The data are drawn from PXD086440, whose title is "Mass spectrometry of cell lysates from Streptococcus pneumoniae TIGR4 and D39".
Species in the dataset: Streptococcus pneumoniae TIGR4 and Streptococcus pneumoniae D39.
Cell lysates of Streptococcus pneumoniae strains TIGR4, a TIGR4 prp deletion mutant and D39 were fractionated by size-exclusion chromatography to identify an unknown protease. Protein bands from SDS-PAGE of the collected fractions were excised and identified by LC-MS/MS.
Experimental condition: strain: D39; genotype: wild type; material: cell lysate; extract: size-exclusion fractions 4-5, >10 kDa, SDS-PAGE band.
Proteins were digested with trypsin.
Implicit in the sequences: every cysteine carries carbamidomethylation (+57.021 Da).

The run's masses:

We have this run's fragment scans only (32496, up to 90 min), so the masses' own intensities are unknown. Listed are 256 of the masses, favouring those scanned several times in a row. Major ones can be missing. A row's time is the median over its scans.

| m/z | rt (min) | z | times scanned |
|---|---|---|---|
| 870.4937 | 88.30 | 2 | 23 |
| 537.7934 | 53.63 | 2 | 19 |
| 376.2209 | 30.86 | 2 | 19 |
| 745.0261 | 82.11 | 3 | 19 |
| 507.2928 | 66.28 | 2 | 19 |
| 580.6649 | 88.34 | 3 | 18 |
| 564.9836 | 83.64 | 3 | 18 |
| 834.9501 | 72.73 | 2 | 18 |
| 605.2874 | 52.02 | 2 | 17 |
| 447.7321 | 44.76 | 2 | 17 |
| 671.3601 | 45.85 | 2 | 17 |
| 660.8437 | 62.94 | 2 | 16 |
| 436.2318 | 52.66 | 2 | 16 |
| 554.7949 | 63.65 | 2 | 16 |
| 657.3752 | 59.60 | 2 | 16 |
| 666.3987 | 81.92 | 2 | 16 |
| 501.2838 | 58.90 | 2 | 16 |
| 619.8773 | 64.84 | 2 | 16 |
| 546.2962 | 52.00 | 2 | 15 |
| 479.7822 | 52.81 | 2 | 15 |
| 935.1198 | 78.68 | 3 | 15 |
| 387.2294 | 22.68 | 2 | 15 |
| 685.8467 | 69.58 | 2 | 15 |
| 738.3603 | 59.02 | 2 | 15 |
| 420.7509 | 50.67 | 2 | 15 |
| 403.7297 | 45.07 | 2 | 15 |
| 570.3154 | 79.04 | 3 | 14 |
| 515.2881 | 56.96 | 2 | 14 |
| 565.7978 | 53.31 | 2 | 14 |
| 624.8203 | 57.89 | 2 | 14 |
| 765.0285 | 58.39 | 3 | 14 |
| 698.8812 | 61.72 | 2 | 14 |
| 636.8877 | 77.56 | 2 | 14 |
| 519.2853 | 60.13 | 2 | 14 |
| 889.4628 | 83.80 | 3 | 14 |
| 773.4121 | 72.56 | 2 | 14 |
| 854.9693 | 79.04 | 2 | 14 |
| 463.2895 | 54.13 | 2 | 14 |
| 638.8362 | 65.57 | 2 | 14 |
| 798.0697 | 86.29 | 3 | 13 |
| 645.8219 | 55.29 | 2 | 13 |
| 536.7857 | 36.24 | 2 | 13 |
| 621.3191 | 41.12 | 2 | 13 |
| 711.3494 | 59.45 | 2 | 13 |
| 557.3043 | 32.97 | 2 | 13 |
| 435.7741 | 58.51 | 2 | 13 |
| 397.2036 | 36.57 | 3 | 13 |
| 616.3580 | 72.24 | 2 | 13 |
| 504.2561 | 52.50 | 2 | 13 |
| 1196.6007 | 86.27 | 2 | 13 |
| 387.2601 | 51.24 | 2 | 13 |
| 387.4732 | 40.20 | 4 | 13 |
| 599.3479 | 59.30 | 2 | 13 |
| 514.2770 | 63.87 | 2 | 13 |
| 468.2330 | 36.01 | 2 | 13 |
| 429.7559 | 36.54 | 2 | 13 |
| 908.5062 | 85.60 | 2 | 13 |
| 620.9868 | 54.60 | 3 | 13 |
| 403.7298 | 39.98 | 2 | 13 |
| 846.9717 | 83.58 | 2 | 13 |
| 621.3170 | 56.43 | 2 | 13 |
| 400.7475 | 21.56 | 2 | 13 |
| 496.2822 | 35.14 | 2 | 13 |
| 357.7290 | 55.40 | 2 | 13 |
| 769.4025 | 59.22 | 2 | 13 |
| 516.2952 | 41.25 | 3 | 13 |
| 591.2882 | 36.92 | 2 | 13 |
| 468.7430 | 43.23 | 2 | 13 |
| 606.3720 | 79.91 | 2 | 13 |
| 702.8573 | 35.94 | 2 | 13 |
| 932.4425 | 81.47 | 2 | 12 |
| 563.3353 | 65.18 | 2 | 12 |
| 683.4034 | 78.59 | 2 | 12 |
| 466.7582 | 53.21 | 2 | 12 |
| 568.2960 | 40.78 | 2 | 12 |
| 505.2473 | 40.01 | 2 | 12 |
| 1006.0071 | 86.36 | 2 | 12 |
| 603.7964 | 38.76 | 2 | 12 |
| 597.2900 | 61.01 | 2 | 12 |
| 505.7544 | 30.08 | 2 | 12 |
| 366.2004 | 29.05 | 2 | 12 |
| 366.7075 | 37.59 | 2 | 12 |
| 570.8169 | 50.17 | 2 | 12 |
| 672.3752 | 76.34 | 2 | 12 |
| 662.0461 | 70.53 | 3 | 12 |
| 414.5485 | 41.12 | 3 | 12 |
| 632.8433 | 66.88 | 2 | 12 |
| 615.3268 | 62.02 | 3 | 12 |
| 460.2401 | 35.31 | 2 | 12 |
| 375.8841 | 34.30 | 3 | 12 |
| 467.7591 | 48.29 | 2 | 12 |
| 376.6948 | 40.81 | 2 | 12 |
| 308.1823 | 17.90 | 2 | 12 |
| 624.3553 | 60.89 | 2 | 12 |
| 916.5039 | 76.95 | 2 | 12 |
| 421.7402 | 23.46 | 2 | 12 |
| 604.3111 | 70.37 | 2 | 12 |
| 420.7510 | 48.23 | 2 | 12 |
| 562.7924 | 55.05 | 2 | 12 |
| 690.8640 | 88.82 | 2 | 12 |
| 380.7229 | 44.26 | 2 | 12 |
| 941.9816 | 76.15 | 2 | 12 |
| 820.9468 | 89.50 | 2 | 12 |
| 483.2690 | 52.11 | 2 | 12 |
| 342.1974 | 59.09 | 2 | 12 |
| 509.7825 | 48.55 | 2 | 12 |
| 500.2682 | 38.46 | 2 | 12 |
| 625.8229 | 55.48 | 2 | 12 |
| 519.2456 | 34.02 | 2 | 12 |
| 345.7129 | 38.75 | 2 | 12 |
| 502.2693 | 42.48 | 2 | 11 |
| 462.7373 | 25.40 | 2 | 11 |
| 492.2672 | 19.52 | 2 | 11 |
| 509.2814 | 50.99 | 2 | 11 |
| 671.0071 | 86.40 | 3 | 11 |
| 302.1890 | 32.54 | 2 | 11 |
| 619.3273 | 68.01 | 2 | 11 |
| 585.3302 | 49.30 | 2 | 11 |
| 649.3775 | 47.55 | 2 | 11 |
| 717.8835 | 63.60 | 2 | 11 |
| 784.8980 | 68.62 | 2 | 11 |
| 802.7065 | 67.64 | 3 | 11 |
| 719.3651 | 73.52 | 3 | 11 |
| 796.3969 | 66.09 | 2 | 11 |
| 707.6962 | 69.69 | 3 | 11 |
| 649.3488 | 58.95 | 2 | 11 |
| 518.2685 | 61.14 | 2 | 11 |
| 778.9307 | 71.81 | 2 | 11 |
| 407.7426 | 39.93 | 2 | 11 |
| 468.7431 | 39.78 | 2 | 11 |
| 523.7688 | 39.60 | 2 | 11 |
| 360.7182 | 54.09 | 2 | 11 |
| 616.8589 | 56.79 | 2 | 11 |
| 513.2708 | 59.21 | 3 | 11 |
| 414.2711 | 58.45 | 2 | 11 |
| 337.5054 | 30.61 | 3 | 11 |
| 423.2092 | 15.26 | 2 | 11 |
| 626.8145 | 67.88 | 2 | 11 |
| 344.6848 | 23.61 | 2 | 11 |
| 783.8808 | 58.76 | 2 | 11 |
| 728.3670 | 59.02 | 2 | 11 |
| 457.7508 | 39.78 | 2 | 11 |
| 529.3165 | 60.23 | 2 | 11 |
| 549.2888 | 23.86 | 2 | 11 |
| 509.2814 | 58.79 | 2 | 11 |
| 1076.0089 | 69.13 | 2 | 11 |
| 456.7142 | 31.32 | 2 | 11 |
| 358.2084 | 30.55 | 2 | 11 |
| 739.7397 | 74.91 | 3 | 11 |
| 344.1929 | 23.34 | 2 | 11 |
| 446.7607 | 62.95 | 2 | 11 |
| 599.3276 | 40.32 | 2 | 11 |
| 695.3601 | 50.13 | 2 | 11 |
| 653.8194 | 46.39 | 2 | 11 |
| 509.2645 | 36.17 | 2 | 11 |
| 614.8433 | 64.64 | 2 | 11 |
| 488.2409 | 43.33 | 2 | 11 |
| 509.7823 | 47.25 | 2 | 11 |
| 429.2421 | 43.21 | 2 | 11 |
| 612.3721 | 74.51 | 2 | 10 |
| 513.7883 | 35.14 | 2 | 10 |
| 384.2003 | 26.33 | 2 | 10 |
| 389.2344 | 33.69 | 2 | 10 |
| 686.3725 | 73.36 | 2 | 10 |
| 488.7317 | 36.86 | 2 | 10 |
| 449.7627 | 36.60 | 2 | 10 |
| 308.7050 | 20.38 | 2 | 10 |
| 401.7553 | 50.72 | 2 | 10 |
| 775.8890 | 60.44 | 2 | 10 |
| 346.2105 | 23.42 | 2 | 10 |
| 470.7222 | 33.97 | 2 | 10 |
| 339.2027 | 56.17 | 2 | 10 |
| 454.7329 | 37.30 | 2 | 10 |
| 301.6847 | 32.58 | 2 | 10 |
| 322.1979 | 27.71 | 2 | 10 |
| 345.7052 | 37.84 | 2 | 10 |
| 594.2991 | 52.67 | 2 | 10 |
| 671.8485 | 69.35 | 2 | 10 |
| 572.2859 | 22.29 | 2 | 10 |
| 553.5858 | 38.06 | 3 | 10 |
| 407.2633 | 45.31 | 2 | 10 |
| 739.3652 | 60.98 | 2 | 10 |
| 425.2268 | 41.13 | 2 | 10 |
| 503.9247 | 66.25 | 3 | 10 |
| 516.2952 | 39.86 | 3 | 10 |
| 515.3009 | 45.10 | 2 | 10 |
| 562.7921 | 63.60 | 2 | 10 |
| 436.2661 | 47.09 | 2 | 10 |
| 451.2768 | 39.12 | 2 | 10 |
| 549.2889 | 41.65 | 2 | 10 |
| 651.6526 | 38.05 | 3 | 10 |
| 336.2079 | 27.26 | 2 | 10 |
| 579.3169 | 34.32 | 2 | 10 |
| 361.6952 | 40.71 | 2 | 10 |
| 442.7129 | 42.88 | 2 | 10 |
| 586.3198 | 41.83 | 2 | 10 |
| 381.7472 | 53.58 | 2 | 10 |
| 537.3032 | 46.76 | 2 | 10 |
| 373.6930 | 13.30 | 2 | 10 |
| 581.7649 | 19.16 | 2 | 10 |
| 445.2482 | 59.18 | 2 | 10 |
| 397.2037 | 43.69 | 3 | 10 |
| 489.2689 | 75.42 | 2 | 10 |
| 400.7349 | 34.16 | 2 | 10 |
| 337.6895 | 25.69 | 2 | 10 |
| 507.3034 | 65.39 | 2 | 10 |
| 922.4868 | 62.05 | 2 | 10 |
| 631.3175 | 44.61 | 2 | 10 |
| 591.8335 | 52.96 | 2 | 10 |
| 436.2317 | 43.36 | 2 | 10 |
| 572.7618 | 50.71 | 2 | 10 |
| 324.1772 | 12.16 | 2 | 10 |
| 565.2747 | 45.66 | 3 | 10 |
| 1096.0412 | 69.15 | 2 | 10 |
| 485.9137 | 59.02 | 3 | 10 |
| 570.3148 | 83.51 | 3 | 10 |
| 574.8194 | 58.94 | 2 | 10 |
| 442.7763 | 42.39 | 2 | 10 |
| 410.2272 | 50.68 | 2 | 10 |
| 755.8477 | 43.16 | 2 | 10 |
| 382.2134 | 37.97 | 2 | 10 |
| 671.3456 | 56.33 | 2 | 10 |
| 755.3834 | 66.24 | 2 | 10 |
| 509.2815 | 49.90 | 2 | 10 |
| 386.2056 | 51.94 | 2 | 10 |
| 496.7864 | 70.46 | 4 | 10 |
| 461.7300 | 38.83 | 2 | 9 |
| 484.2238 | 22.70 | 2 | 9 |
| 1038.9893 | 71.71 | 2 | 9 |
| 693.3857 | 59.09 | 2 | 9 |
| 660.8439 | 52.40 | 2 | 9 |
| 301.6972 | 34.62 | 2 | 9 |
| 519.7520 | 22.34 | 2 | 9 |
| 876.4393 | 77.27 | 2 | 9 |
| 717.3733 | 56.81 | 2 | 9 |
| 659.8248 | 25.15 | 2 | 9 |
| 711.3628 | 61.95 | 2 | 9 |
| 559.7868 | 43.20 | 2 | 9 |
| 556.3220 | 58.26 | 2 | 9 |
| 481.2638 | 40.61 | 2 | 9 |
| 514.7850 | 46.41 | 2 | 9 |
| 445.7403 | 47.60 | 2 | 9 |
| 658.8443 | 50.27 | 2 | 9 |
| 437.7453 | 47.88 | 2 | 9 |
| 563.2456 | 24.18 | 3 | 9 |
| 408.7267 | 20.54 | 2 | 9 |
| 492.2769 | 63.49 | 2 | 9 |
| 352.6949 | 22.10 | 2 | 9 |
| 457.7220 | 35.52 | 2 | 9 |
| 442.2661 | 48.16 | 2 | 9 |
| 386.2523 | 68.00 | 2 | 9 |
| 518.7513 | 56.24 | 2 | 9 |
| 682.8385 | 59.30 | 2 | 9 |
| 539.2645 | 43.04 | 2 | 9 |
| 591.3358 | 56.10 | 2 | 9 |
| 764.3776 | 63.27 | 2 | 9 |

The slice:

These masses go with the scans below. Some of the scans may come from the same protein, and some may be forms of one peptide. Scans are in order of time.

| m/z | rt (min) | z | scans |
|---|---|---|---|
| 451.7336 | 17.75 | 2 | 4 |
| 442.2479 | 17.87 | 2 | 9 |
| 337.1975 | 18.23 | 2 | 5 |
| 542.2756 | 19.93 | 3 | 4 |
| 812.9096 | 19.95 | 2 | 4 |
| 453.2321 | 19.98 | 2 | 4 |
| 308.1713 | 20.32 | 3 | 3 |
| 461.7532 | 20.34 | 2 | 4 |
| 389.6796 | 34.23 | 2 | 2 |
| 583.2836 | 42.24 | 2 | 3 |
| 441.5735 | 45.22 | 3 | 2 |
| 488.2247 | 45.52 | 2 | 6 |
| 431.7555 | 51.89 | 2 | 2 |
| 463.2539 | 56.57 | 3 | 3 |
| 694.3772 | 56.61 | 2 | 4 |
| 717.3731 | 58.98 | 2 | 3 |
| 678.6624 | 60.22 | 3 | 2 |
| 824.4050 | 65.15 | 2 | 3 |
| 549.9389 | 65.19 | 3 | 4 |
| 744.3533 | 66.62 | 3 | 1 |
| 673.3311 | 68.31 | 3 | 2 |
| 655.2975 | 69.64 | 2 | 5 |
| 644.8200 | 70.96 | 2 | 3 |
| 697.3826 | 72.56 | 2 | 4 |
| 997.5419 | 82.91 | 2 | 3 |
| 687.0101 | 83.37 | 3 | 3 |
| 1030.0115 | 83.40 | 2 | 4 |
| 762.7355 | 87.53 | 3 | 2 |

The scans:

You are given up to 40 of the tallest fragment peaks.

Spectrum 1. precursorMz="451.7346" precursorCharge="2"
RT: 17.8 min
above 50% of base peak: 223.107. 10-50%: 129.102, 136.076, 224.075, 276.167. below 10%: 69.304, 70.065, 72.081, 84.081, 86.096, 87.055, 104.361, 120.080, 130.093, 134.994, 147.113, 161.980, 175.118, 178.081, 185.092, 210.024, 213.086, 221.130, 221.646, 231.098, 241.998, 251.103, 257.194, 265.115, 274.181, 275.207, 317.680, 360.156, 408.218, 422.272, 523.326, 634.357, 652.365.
Possible sequences:
- SYETFKK, probability 0.99
Source protein: FeS assembly protein SufB (sufB, A0A0H2ZM29)
Annotated peaks: imm(K-NH3) (84.081), imm(F) (120.080), y1-H2O (129.102), imm(Y) (136.076), y1 (147.113), int(ET-H2O) (213.086), a2 (223.107), int(ET) (231.098), b2 (251.103), y2 (275.207), y5-H2O^2 (317.680), y6^2 (408.218), y3 (422.272), y4 (523.326), y5-H2O (634.357), y5 (652.365)

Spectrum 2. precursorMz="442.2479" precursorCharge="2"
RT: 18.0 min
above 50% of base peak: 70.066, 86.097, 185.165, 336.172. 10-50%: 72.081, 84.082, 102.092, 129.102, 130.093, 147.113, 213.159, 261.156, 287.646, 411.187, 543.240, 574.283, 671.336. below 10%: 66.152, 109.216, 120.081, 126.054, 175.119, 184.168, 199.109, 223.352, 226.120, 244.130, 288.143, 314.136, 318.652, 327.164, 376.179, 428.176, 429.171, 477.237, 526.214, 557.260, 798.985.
Possible sequences:
- LVPPTDNK, probability 0.99
Source protein: FeS assembly protein SufB (sufB, A0A0H2ZM29)
Annotated peaks: imm(P) (70.066), imm(V) (72.081), imm(K-NH3) (84.082), imm(L/I) (86.097), y1-H2O (129.102), y1 (147.113), a2 (185.165), int(PT) (199.109), b2 (213.159), y2-NH3 (244.130), y2 (261.156), y5^2 (287.646), int(PTD) (314.136), y6-H2O^2 (327.164), y6^2 (336.172), y3 (376.179), int(PPTD) (411.187), int(PTDN) (428.176), y4 (477.237), y5-NH3 (557.260), y5 (574.283), y6 (671.336)

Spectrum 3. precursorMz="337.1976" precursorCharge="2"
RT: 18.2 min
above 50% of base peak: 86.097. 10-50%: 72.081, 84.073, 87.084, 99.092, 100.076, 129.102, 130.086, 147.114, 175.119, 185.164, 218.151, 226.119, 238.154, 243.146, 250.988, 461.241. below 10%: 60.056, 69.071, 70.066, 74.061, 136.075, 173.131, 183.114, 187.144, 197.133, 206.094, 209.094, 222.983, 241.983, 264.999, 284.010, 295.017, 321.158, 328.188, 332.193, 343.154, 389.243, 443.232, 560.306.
Possible sequences: no reliable match

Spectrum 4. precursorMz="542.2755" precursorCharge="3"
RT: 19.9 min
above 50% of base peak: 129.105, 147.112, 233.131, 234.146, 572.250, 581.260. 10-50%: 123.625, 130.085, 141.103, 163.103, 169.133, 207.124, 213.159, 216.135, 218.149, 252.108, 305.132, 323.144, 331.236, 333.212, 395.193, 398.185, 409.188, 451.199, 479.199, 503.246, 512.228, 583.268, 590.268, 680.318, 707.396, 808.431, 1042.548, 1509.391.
Possible sequences:
- M[+15.9949]IHNAPHTSSSIVSK, probability 0.99
Source protein: FeS assembly protein SufB (sufB, A0A0H2ZM29)
Annotated peaks: y1-NH3 (130.085), y1 (147.112), int(IV) (213.159), y2-H2O (216.135), a2 (233.131), y2 (234.146), int(HN) (252.108), int(HNA) (323.144), y3 (333.212), b3 (398.185), b7^2 (409.188), b8-NH3^2 (451.199), b4 (512.228), b11-H2O^2 (581.260), b5 (583.268), b11^2 (590.268), b6 (680.318), y7 (707.396), y8 (808.431), y10 (1042.548)

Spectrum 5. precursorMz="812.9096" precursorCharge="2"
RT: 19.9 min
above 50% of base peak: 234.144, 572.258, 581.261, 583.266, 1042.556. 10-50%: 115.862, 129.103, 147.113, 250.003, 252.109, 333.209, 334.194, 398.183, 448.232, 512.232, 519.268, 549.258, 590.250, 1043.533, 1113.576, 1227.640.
The same neutral mass as scan 4, in a different charge state and at about the same time. The peaks in common include that scan's b3, b4, b5, y1, y2, y3 and y10.
Possible sequences:
- M[+15.9949]IHNAPHTSSSIVSK, probability 0.90
Source protein: FeS assembly protein SufB (sufB, A0A0H2ZM29)
Annotated peaks: y1-H2O (129.103), y1 (147.113), y2 (234.144), int(HN) (252.109), y3 (333.209), b3 (398.183), b4-CH4SO (448.232), b4 (512.232), b5-CH4SO (519.268), b11-H2O^2 (581.261), b5 (583.266), y10 (1042.556), y11 (1113.576), y12 (1227.640)

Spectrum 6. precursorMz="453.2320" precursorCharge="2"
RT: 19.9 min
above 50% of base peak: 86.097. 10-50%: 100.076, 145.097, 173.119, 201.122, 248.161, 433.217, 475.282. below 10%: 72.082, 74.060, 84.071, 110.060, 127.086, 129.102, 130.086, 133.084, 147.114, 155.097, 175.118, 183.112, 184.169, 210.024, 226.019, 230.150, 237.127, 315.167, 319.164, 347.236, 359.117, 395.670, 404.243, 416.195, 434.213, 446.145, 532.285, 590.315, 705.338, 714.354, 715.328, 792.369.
Possible sequences:
- LSDDAGVTK, probability 0.99
Source protein: RNA methylase family protein UPF0020, putative (SPD_0341, A0A0H2ZS09)
Annotated peaks: imm(V) (72.082), imm(T) (74.060), imm(L/I) (86.097), y1-H2O (129.102), y1-NH3 (130.086), y1 (147.114), b2-H2O (183.112), b2 (201.122), y2-H2O (230.150), y2 (248.161), int(DDAG) (359.117), y4 (404.243), y5 (475.282), y6 (590.315), y7 (705.338), y8 (792.369)

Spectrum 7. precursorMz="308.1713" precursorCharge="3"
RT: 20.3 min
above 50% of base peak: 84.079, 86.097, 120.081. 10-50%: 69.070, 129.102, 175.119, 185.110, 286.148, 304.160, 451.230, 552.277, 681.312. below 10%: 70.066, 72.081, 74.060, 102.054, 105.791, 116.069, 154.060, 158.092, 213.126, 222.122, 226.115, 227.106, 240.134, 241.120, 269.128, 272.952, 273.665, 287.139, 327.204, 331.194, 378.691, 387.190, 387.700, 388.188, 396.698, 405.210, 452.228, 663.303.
Possible sequences:
- IKETFER, probability 0.99
Source protein: FeS assembly protein SufB (sufB, A0A0H2ZM29)
Annotated peaks: imm(T) (74.060), imm(L/I) (86.097), imm(E) (102.054), imm(F) (120.081), y1-NH3 (158.092), y1 (175.119), y3^2 (226.115), y2-H2O (286.148), y2-NH3 (287.139), y2 (304.160), y6-NH3^2 (396.698), y6^2 (405.210), y3 (451.230), y4 (552.277), y5-H2O (663.303), y5 (681.312)

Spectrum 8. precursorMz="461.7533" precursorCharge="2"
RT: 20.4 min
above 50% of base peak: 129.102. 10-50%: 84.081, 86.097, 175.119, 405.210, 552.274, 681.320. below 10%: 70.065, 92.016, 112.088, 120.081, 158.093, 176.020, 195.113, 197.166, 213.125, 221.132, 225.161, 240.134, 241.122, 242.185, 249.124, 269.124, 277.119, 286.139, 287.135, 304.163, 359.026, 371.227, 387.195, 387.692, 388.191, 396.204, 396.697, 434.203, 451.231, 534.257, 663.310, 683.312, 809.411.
Same neutral mass as scan 7, in a different charge state and at about the same time. The peaks in common include that scan's y1, y2, y3, y4, y5 and y6^2.
Possible sequences:
- IKETFER, probability 0.99
Source protein: FeS assembly protein SufB (sufB, A0A0H2ZM29)
Annotated peaks: imm(K-NH3) (84.081), imm(L/I) (86.097), imm(R-NH3) (112.088), imm(F) (120.081), y1-NH3 (158.093), y1 (175.119), b2-NH3 (225.161), b2 (242.185), int(TF) (249.124), int(FE) (277.119), y2-NH3 (287.135), y2 (304.163), b3 (371.227), y6-H2O^2 (396.204), y6-NH3^2 (396.697), y6^2 (405.210), y3-NH3 (434.203), y3 (451.231), y4 (552.274), y5-H2O (663.310), y5 (681.320), y6 (809.411)

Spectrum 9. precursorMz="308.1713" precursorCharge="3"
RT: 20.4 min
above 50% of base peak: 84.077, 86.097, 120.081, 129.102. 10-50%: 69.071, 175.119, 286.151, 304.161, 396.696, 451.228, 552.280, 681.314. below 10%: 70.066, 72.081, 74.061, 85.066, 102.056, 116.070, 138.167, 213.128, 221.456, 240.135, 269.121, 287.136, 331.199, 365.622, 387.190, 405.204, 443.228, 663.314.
Same precursor as scan 7 and at about the same time. Recurring here: scan 7's y1, y2, y3, y4, y5 and y6^2.
Possible sequences:
- IKETFER, probability 0.99
Source protein: FeS assembly protein SufB (sufB, A0A0H2ZM29)
Annotated peaks: imm(T) (74.061), imm(L/I) (86.097), imm(E) (102.056), imm(F) (120.081), y1 (175.119), y2-H2O (286.151), y2-NH3 (287.136), y2 (304.161), y6-NH3^2 (396.696), y6^2 (405.204), y3 (451.228), y4 (552.280), y5-H2O (663.314), y5 (681.314)

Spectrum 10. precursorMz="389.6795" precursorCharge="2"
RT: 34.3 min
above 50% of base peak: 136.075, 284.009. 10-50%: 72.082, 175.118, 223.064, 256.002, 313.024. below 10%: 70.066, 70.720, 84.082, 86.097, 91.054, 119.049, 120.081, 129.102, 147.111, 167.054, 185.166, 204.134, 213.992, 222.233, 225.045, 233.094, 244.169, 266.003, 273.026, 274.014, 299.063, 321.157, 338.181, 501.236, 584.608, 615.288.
Possible sequences: no peptide assigned

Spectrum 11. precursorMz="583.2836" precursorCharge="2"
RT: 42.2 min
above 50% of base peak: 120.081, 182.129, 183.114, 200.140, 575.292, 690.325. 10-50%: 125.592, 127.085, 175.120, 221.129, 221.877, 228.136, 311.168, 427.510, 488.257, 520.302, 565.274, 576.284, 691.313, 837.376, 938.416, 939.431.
Possible sequences:
- QVTFDSANQR, probability 0.99
Source protein: Lipoprotein, putative (SPD_0184, A0A0H2ZMT9)
Annotated peaks: imm(F) (120.081), y1 (175.120), a2 (200.140), b2 (228.136), b3-H2O (311.168), y4 (488.257), y5 (575.292), y6 (690.325), y7 (837.376), y8 (938.416)

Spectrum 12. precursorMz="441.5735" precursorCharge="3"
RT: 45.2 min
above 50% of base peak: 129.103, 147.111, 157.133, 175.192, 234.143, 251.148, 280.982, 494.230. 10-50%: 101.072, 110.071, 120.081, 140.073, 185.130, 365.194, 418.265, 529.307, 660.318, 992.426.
Possible sequences:
- LHNEPSVQAISK, probability 0.99
Source protein: RNA methylase family protein UPF0020, putative (SPD_0341, A0A0H2ZS09)
Annotated peaks: imm(H) (110.071), y1-H2O (129.103), y1 (147.111), y2 (234.143), b2 (251.148), b3 (365.194), y4 (418.265), b4 (494.230)

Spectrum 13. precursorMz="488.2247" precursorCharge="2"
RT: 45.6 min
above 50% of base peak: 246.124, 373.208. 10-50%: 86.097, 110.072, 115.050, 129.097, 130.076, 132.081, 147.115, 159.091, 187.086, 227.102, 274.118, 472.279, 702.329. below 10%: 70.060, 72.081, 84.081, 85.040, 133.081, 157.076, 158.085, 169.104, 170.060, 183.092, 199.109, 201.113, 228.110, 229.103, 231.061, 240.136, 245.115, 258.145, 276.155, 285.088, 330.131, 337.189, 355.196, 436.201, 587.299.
Possible sequences:
- SWDDVPEK, probability 0.99
Source protein: FeS assembly protein SufB (sufB, A0A0H2ZM29)
Annotated peaks: imm(V) (72.081), imm(K-NH3) (84.081), y1 (147.115), imm(W) (159.091), int(PE-CO) (199.109), int(PE) (227.102), int(DD) (231.061), a2 (246.124), y2-H2O (258.145), b2 (274.118), y2 (276.155), int(DDV) (330.131), y3-H2O (355.196), y3 (373.208), y4 (472.279), y5 (587.299), y6 (702.329)

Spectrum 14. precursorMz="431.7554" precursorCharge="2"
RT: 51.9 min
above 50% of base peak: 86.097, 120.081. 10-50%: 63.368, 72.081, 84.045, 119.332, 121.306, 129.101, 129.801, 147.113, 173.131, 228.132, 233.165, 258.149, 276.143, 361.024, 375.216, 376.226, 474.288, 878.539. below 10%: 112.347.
Possible sequences: not identified

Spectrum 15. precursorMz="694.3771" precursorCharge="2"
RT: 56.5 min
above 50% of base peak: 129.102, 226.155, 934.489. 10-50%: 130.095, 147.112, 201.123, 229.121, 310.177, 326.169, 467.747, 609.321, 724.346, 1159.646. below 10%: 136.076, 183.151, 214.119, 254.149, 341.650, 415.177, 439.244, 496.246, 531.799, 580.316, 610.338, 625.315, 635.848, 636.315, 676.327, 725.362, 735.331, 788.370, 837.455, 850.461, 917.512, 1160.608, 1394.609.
Possible sequences:
- VEPKPIDLGEYK, probability 0.99
Source protein: FeS assembly protein SufB (sufB, A0A0H2ZM29)
Annotated peaks: y1-H2O (129.102), imm(Y) (136.076), y1 (147.112), a2 (201.123), int(PK) (226.155), b2 (229.121), y2 (310.177), b3 (326.169), y8^2 (467.747), y4 (496.246), y9^2 (531.799), y10^2 (580.316), y5 (609.321), int(PIDLGE) (625.315), y11-H2O^2 (635.848), y6 (724.346), y8 (934.489), y10 (1159.646)

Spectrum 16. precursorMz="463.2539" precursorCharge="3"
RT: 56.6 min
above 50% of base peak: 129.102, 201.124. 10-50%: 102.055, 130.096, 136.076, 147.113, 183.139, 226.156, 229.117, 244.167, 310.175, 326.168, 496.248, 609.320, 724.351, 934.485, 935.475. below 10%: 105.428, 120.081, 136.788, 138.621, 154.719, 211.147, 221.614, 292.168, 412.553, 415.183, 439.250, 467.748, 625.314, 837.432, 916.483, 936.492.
Same neutral mass as scan 15, in a different charge state and at about the same time. The peaks in common include that scan's b3, y1, y2, y4, y5, y6, y8 and y8^2.
Possible sequences:
- VEPKPIDLGEYK, probability 0.99
Source protein: FeS assembly protein SufB (sufB, A0A0H2ZM29)
Annotated peaks: imm(E) (102.055), y1-H2O (129.102), imm(Y) (136.076), y1 (147.113), a2 (201.124), int(PK) (226.156), b2 (229.117), y2 (310.175), b3 (326.168), int(DLGE) (415.183), int(PIDL) (439.250), y8^2 (467.748), y4 (496.248), y5 (609.320), int(PIDLGE) (625.314), y6 (724.351), y7 (837.432), y8-H2O (916.483), y8 (934.485)

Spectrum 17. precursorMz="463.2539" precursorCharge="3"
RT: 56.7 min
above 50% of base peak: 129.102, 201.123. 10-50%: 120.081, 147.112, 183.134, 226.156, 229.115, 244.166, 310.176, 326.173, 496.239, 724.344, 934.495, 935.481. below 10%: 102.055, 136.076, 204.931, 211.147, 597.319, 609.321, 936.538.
The same precursor as scan 16 and at about the same time. Recurring here: that scan's b2, b3, y1, y2, y4, y5, y6 and y8.
Possible sequences:
- VEPKPIDLGEYK, probability 0.99
Source protein: FeS assembly protein SufB (sufB, A0A0H2ZM29)
Annotated peaks: imm(E) (102.055), y1-H2O (129.102), imm(Y) (136.076), y1 (147.112), a2 (201.123), int(PK) (226.156), b2 (229.115), y2 (310.176), b3 (326.173), y4 (496.239), y5 (609.321), y6 (724.344), y8 (934.495)

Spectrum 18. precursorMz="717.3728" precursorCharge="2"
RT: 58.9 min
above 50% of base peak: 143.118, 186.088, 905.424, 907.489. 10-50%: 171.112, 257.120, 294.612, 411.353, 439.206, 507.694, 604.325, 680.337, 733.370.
Possible sequences:
- ANAQAAGVAGDITFK, probability 0.60
Source protein: RNA methylase family protein UPF0020, putative (SPD_0341, A0A0H2ZS09), if the peptide is right
Annotated peaks: b2 (186.088), b3 (257.120), y9 (907.489)

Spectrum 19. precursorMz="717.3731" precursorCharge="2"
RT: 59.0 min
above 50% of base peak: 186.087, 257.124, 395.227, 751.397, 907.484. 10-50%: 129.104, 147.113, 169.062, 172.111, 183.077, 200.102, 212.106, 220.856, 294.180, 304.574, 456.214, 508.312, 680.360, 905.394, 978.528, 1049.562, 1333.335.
Possible sequences:
- ANAQAAGVAGDITFK, probability 0.99
Source protein: RNA methylase family protein UPF0020, putative (SPD_0341, A0A0H2ZS09)
Annotated peaks: y1-H2O (129.104), y1 (147.113), b2-NH3 (169.062), b2 (186.087), int(AQ) (200.102), b3 (257.124), y2 (294.180), y3 (395.227), b5 (456.214), y4 (508.312), y6 (680.360), y7 (751.397), y9 (907.484), y10 (978.528), y11 (1049.562)

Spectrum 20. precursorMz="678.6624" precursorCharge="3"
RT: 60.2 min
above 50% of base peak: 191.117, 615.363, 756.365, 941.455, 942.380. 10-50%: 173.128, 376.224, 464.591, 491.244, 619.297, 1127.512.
Possible sequences:
- GTM[+15.9949]LSIAFANAGQHQDTGAK, probability 0.90
Source protein: FeS assembly protein SufB (sufB, A0A0H2ZM29)
Annotated peaks: y4 (376.224), y5 (491.244), y6 (619.297), y7 (756.365), y9 (941.455)

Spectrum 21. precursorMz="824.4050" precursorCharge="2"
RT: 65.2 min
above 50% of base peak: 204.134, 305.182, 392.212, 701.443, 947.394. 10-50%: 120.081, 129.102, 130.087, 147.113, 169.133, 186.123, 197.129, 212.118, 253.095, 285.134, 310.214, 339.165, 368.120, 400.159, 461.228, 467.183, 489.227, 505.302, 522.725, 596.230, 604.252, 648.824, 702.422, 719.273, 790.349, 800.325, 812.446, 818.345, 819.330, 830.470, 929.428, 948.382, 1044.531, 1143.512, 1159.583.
Possible sequences:
- FGFHDDVEPVLSTGK, probability 0.99
Source protein: FeS assembly protein SufB (sufB, A0A0H2ZM29)
Annotated peaks: imm(F) (120.081), y1-H2O (129.102), y1-NH3 (130.087), y1 (147.113), int(PV-CO) (169.133), y2-H2O (186.123), int(PV) (197.129), y2 (204.134), int(HD) (253.095), int(FH) (285.134), y3 (305.182), int(PVL) (310.214), int(HDD) (368.120), y4 (392.212), int(FHD) (400.159), a4 (461.228), b4 (489.227), y5 (505.302), b9^2 (522.725), b5 (604.252), y12^2 (648.824), b6 (719.273), a7 (790.349), y8-H2O (812.446), b7 (818.345), y8 (830.470), b8 (947.394), b10 (1143.512), y11 (1159.583)

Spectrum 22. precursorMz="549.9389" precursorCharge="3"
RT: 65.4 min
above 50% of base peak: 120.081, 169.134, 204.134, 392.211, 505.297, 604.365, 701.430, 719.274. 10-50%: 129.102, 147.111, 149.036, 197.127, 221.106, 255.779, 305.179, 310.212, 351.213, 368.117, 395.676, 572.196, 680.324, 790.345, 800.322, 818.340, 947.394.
Same neutral mass as scan 21, in a different charge state and at about the same time. Shared peaks include scan 21's b6, b7, b8, y1, y2, y3, y4 and y5.
Possible sequences:
- FGFHDDVEPVLSTGK, probability 0.99
Source protein: FeS assembly protein SufB (sufB, A0A0H2ZM29)
Annotated peaks: imm(F) (120.081), y1-H2O (129.102), y1 (147.111), int(PV-CO) (169.134), int(PV) (197.127), y2 (204.134), y3 (305.179), int(PVL) (310.212), y7^2 (351.213), int(HDD) (368.117), y4 (392.211), y5 (505.297), y6 (604.365), y7 (701.430), b6 (719.274), a7 (790.345), b7-H2O (800.322), b7 (818.340), b8 (947.394)

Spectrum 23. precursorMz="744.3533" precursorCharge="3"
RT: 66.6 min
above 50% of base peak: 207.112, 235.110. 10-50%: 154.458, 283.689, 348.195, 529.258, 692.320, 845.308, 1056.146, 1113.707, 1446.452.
Possible sequences:
- AYLAGASAQYESEVVYHNMK, probability 0.60
Source protein: FeS assembly protein SufB (sufB, A0A0H2ZM29), if the peptide is right
Annotated peaks: a2 (207.112), b2 (235.110), b3 (348.195), y4 (529.258), y5 (692.320)

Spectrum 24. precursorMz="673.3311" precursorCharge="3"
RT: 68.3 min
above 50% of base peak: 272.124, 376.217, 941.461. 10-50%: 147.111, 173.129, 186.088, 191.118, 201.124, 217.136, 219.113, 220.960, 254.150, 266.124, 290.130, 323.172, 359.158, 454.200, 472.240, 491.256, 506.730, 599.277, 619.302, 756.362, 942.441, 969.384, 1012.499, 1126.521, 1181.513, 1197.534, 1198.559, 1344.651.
Relative to scan 20, this peptide measures about 15.99 Da lighter. Recurring here: that scan's y4, y6, y7 and y9.
Possible sequences:
- GTMLSIAFANAGQHQDTGAK, probability 0.90
Source protein: FeS assembly protein SufB (sufB, A0A0H2ZM29)
Annotated peaks: y1 (147.111), y2-NH3 (201.124), y4 (376.217), y12^2 (599.277), y6 (619.302), y7 (756.362), y9 (941.461), y10 (1012.499), y11 (1126.521), y13 (1344.651)

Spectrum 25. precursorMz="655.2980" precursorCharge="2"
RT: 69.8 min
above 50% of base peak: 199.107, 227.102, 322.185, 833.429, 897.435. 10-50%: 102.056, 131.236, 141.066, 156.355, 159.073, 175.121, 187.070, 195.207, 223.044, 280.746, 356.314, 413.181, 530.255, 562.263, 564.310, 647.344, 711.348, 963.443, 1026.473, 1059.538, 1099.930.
Possible sequences:
- GEPEWM[+15.9949]LEFR, probability 0.99
Source protein: FeS assembly protein SufB (sufB, A0A0H2ZM29)
Annotated peaks: imm(E) (102.056), y1 (175.121), b2 (187.070), y2 (322.185), int(PEW) (413.181), y8^2 (562.263), y4 (564.310), y5-CH4SO (647.344), y5 (711.348), y6-CH4SO (833.429), y6 (897.435), y7 (1026.473)

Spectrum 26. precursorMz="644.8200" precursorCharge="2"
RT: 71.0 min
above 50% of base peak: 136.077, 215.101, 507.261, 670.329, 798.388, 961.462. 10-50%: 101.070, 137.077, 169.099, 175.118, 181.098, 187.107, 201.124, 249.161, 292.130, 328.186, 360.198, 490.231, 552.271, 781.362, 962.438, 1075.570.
Possible sequences:
- VDLYQYFGQR, probability 0.99
Source protein: RNA methylase family protein UPF0020, putative (SPD_0341, A0A0H2ZS09)
Annotated peaks: imm(Q) (101.070), imm(Y) (136.077), y1 (175.118), a2 (187.107), b2 (215.101), int(YQ) (292.130), b3 (328.186), y3 (360.198), y4 (507.261), y5 (670.329), y6-NH3 (781.362), y6 (798.388), y7 (961.462)

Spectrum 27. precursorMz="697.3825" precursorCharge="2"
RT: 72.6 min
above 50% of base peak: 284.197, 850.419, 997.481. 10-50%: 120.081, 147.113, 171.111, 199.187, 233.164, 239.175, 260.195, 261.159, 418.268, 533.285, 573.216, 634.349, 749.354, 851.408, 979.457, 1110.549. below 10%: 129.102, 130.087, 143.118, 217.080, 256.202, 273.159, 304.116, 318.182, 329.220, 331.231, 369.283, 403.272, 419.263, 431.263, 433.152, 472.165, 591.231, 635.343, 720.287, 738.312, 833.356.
Possible sequences:
- LGIIFTDTDSALK, probability 0.99
Source protein: FeS assembly protein SufB (sufB, A0A0H2ZM29)
Annotated peaks: imm(F) (120.081), y1-H2O (129.102), y1-NH3 (130.087), a2 (143.118), y1 (147.113), b2 (171.111), int(TD) (217.080), int(IF-CO) (233.164), a3 (256.202), y2 (260.195), int(IF) (261.159), b3 (284.197), y3 (331.231), y4 (418.268), int(GIIF) (431.263), int(TDTD) (433.152), y5 (533.285), y6 (634.349), y7 (749.354), y8 (850.419), y9-H2O (979.457), y9 (997.481), y10 (1110.549)

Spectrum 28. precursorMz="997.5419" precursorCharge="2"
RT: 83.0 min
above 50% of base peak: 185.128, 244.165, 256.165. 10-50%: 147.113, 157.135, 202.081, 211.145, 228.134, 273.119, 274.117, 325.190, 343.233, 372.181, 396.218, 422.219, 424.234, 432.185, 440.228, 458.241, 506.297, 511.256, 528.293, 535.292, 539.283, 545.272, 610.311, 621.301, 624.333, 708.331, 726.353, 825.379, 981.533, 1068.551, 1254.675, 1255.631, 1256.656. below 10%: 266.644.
Possible sequences:
- LAALNSAVWSGGTFIYVPK, probability 0.90
Source protein: FeS assembly protein SufB (sufB, A0A0H2ZM29)
Annotated peaks: y1 (147.113), a2 (157.135), b2 (185.128), int(NS) (202.081), int(LN) (228.134), y2 (244.165), b3 (256.165), int(NSA) (273.119), int(WS) (274.117), y3 (343.233), y4 (506.297), b7-NH3 (624.333), y9 (981.533)

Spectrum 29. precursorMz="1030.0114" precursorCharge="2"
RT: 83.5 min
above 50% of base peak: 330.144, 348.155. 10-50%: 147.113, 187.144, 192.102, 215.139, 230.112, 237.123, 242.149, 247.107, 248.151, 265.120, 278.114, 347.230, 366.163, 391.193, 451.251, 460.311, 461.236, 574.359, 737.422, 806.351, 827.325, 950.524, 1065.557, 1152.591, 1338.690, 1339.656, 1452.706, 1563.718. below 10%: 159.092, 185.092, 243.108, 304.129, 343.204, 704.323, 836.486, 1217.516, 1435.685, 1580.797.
Possible sequences:
- YTTIQNWSDNVYNLVTK, probability 0.99
Source protein: FeS assembly protein SufB (sufB, A0A0H2ZM29)
Annotated peaks: y1 (147.113), imm(W) (159.092), int(TI-CO) (187.144), int(TI) (215.139), a2 (237.123), int(IQ) (242.149), int(QN) (243.108), b2-H2O (247.107), b2 (265.120), int(YN) (278.114), y3 (347.230), b3-H2O (348.155), b3 (366.163), y4 (460.311), b4-H2O (461.236), y5 (574.359), b6-NH3 (704.323), y6 (737.422), y7 (836.486), y8 (950.524), y9 (1065.557), y10 (1152.591), y11 (1338.690), y12-NH3 (1435.685), y12 (1452.706), y13-NH3 (1563.718), y13 (1580.797)

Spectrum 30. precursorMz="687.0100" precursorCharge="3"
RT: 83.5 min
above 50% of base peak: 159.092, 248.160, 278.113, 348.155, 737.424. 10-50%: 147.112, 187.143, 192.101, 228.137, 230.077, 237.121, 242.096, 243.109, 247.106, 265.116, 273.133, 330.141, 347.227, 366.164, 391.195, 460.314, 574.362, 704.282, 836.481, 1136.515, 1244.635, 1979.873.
Same neutral mass as scan 29, in a different charge state and at about the same time. Recurring here: scan 29's b2, b3, y1, y3, y4, y5, y6 and y7.
Possible sequences:
- YTTIQNWSDNVYNLVTK, probability 0.99
Source protein: FeS assembly protein SufB (sufB, A0A0H2ZM29)
Annotated peaks: y1 (147.112), imm(W) (159.092), int(DN) (230.077), a2 (237.121), int(QN) (243.109), b2-H2O (247.106), y2 (248.160), b2 (265.116), int(YN) (278.113), y3 (347.227), b3-H2O (348.155), b3 (366.164), int(YNL) (391.195), y4 (460.314), y5 (574.362), y6 (737.424), y7 (836.481)

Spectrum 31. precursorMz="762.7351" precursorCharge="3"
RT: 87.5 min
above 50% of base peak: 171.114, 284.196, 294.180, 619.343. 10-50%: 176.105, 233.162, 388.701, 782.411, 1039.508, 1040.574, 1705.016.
Possible sequences:
- LGIIFTDTDSALKEYPDLFK, probability 0.90
Source protein: FeS assembly protein SufB (sufB, A0A0H2ZM29)
Annotated peaks: b2 (171.114), b3 (284.196), y2 (294.180), y5 (619.343), y6 (782.411)

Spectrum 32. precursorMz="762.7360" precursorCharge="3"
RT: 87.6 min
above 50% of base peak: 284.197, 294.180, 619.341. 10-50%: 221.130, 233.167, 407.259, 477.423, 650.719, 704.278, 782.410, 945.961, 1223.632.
Same precursor as scan 31 and at about the same time. Shared peaks include that scan's b3, y2, y5 and y6.
Possible sequences:
- LGIIFTDTDSALKEYPDLFK, probability 0.90
Source protein: FeS assembly protein SufB (sufB, A0A0H2ZM29)
Annotated peaks: b3 (284.197), y2 (294.180), y3 (407.259), y5 (619.341), y6 (782.410)

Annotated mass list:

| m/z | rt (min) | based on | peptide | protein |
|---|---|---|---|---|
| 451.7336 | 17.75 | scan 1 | SYETFKK | sufB |
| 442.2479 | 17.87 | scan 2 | LVPPTDNK | sufB |
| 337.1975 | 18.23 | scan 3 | unknown | - |
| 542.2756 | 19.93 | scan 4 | M[+15.9949]IHNAPHTSSSIVSK | sufB |
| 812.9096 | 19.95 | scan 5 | M[+15.9949]IHNAPHTSSSIVSK | sufB |
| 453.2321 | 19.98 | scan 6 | LSDDAGVTK | RNA methylase family protein UPF0020, putative (A0A0H2ZS09) |
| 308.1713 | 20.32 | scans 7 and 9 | IKETFER | sufB |
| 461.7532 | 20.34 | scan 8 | IKETFER | sufB |
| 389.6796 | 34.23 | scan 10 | unknown | - |
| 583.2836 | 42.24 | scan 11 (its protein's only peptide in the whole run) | QVTFDSANQR | Lipoprotein, putative (A0A0H2ZMT9) (rests on one peptide) |
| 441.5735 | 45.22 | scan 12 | LHNEPSVQAISK | RNA methylase family protein UPF0020, putative (A0A0H2ZS09) |
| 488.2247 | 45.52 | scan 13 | SWDDVPEK | sufB |
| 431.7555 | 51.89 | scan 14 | unknown | - |
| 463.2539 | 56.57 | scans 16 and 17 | VEPKPIDLGEYK | sufB |
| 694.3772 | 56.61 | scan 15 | VEPKPIDLGEYK | sufB |
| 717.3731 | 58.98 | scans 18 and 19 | ANAQAAGVAGDITFK | RNA methylase family protein UPF0020, putative (A0A0H2ZS09) |
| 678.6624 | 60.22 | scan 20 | GTM[+15.9949]LSIAFANAGQHQDTGAK | sufB |
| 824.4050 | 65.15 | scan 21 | FGFHDDVEPVLSTGK | sufB |
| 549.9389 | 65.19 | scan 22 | FGFHDDVEPVLSTGK | sufB |
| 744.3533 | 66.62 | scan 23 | AYLAGASAQYESEVVYHNMK (uncertain) | sufB, if the peptide is right |
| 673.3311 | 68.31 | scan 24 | GTMLSIAFANAGQHQDTGAK | sufB |
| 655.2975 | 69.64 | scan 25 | GEPEWM[+15.9949]LEFR | sufB |
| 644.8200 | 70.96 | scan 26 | VDLYQYFGQR | RNA methylase family protein UPF0020, putative (A0A0H2ZS09) |
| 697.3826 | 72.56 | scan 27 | LGIIFTDTDSALK | sufB |
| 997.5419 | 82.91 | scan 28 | LAALNSAVWSGGTFIYVPK | sufB |
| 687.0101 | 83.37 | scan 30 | YTTIQNWSDNVYNLVTK | sufB |
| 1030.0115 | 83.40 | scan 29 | YTTIQNWSDNVYNLVTK | sufB |
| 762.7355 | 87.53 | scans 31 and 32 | LGIIFTDTDSALKEYPDLFK | sufB |

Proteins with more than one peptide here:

- Scans 1, 2, 4, 5, 7, 8, 9, 13, 15, 16, 17, 20, 21, 22, 24, 25, 27, 28, 29, 30, 31 and 32: 13 peptides of FeS assembly protein SufB (sufB, A0A0H2ZM29). These scans cover residues 6-32, 47-56, 59-65, 96-110, 144-163, 169-195, 263-279 and 316-350 of its 470 residues. Scan 23 may belong here too.
- Scans 6, 12, 19 and 26: 4 peptides of RNA methylase family protein UPF0020, putative (SPD_0341, A0A0H2ZS09). These scans cover residues 105-116, 274-288, 314-322 and 369-378 of its 385 residues. Scan 18 may belong here too.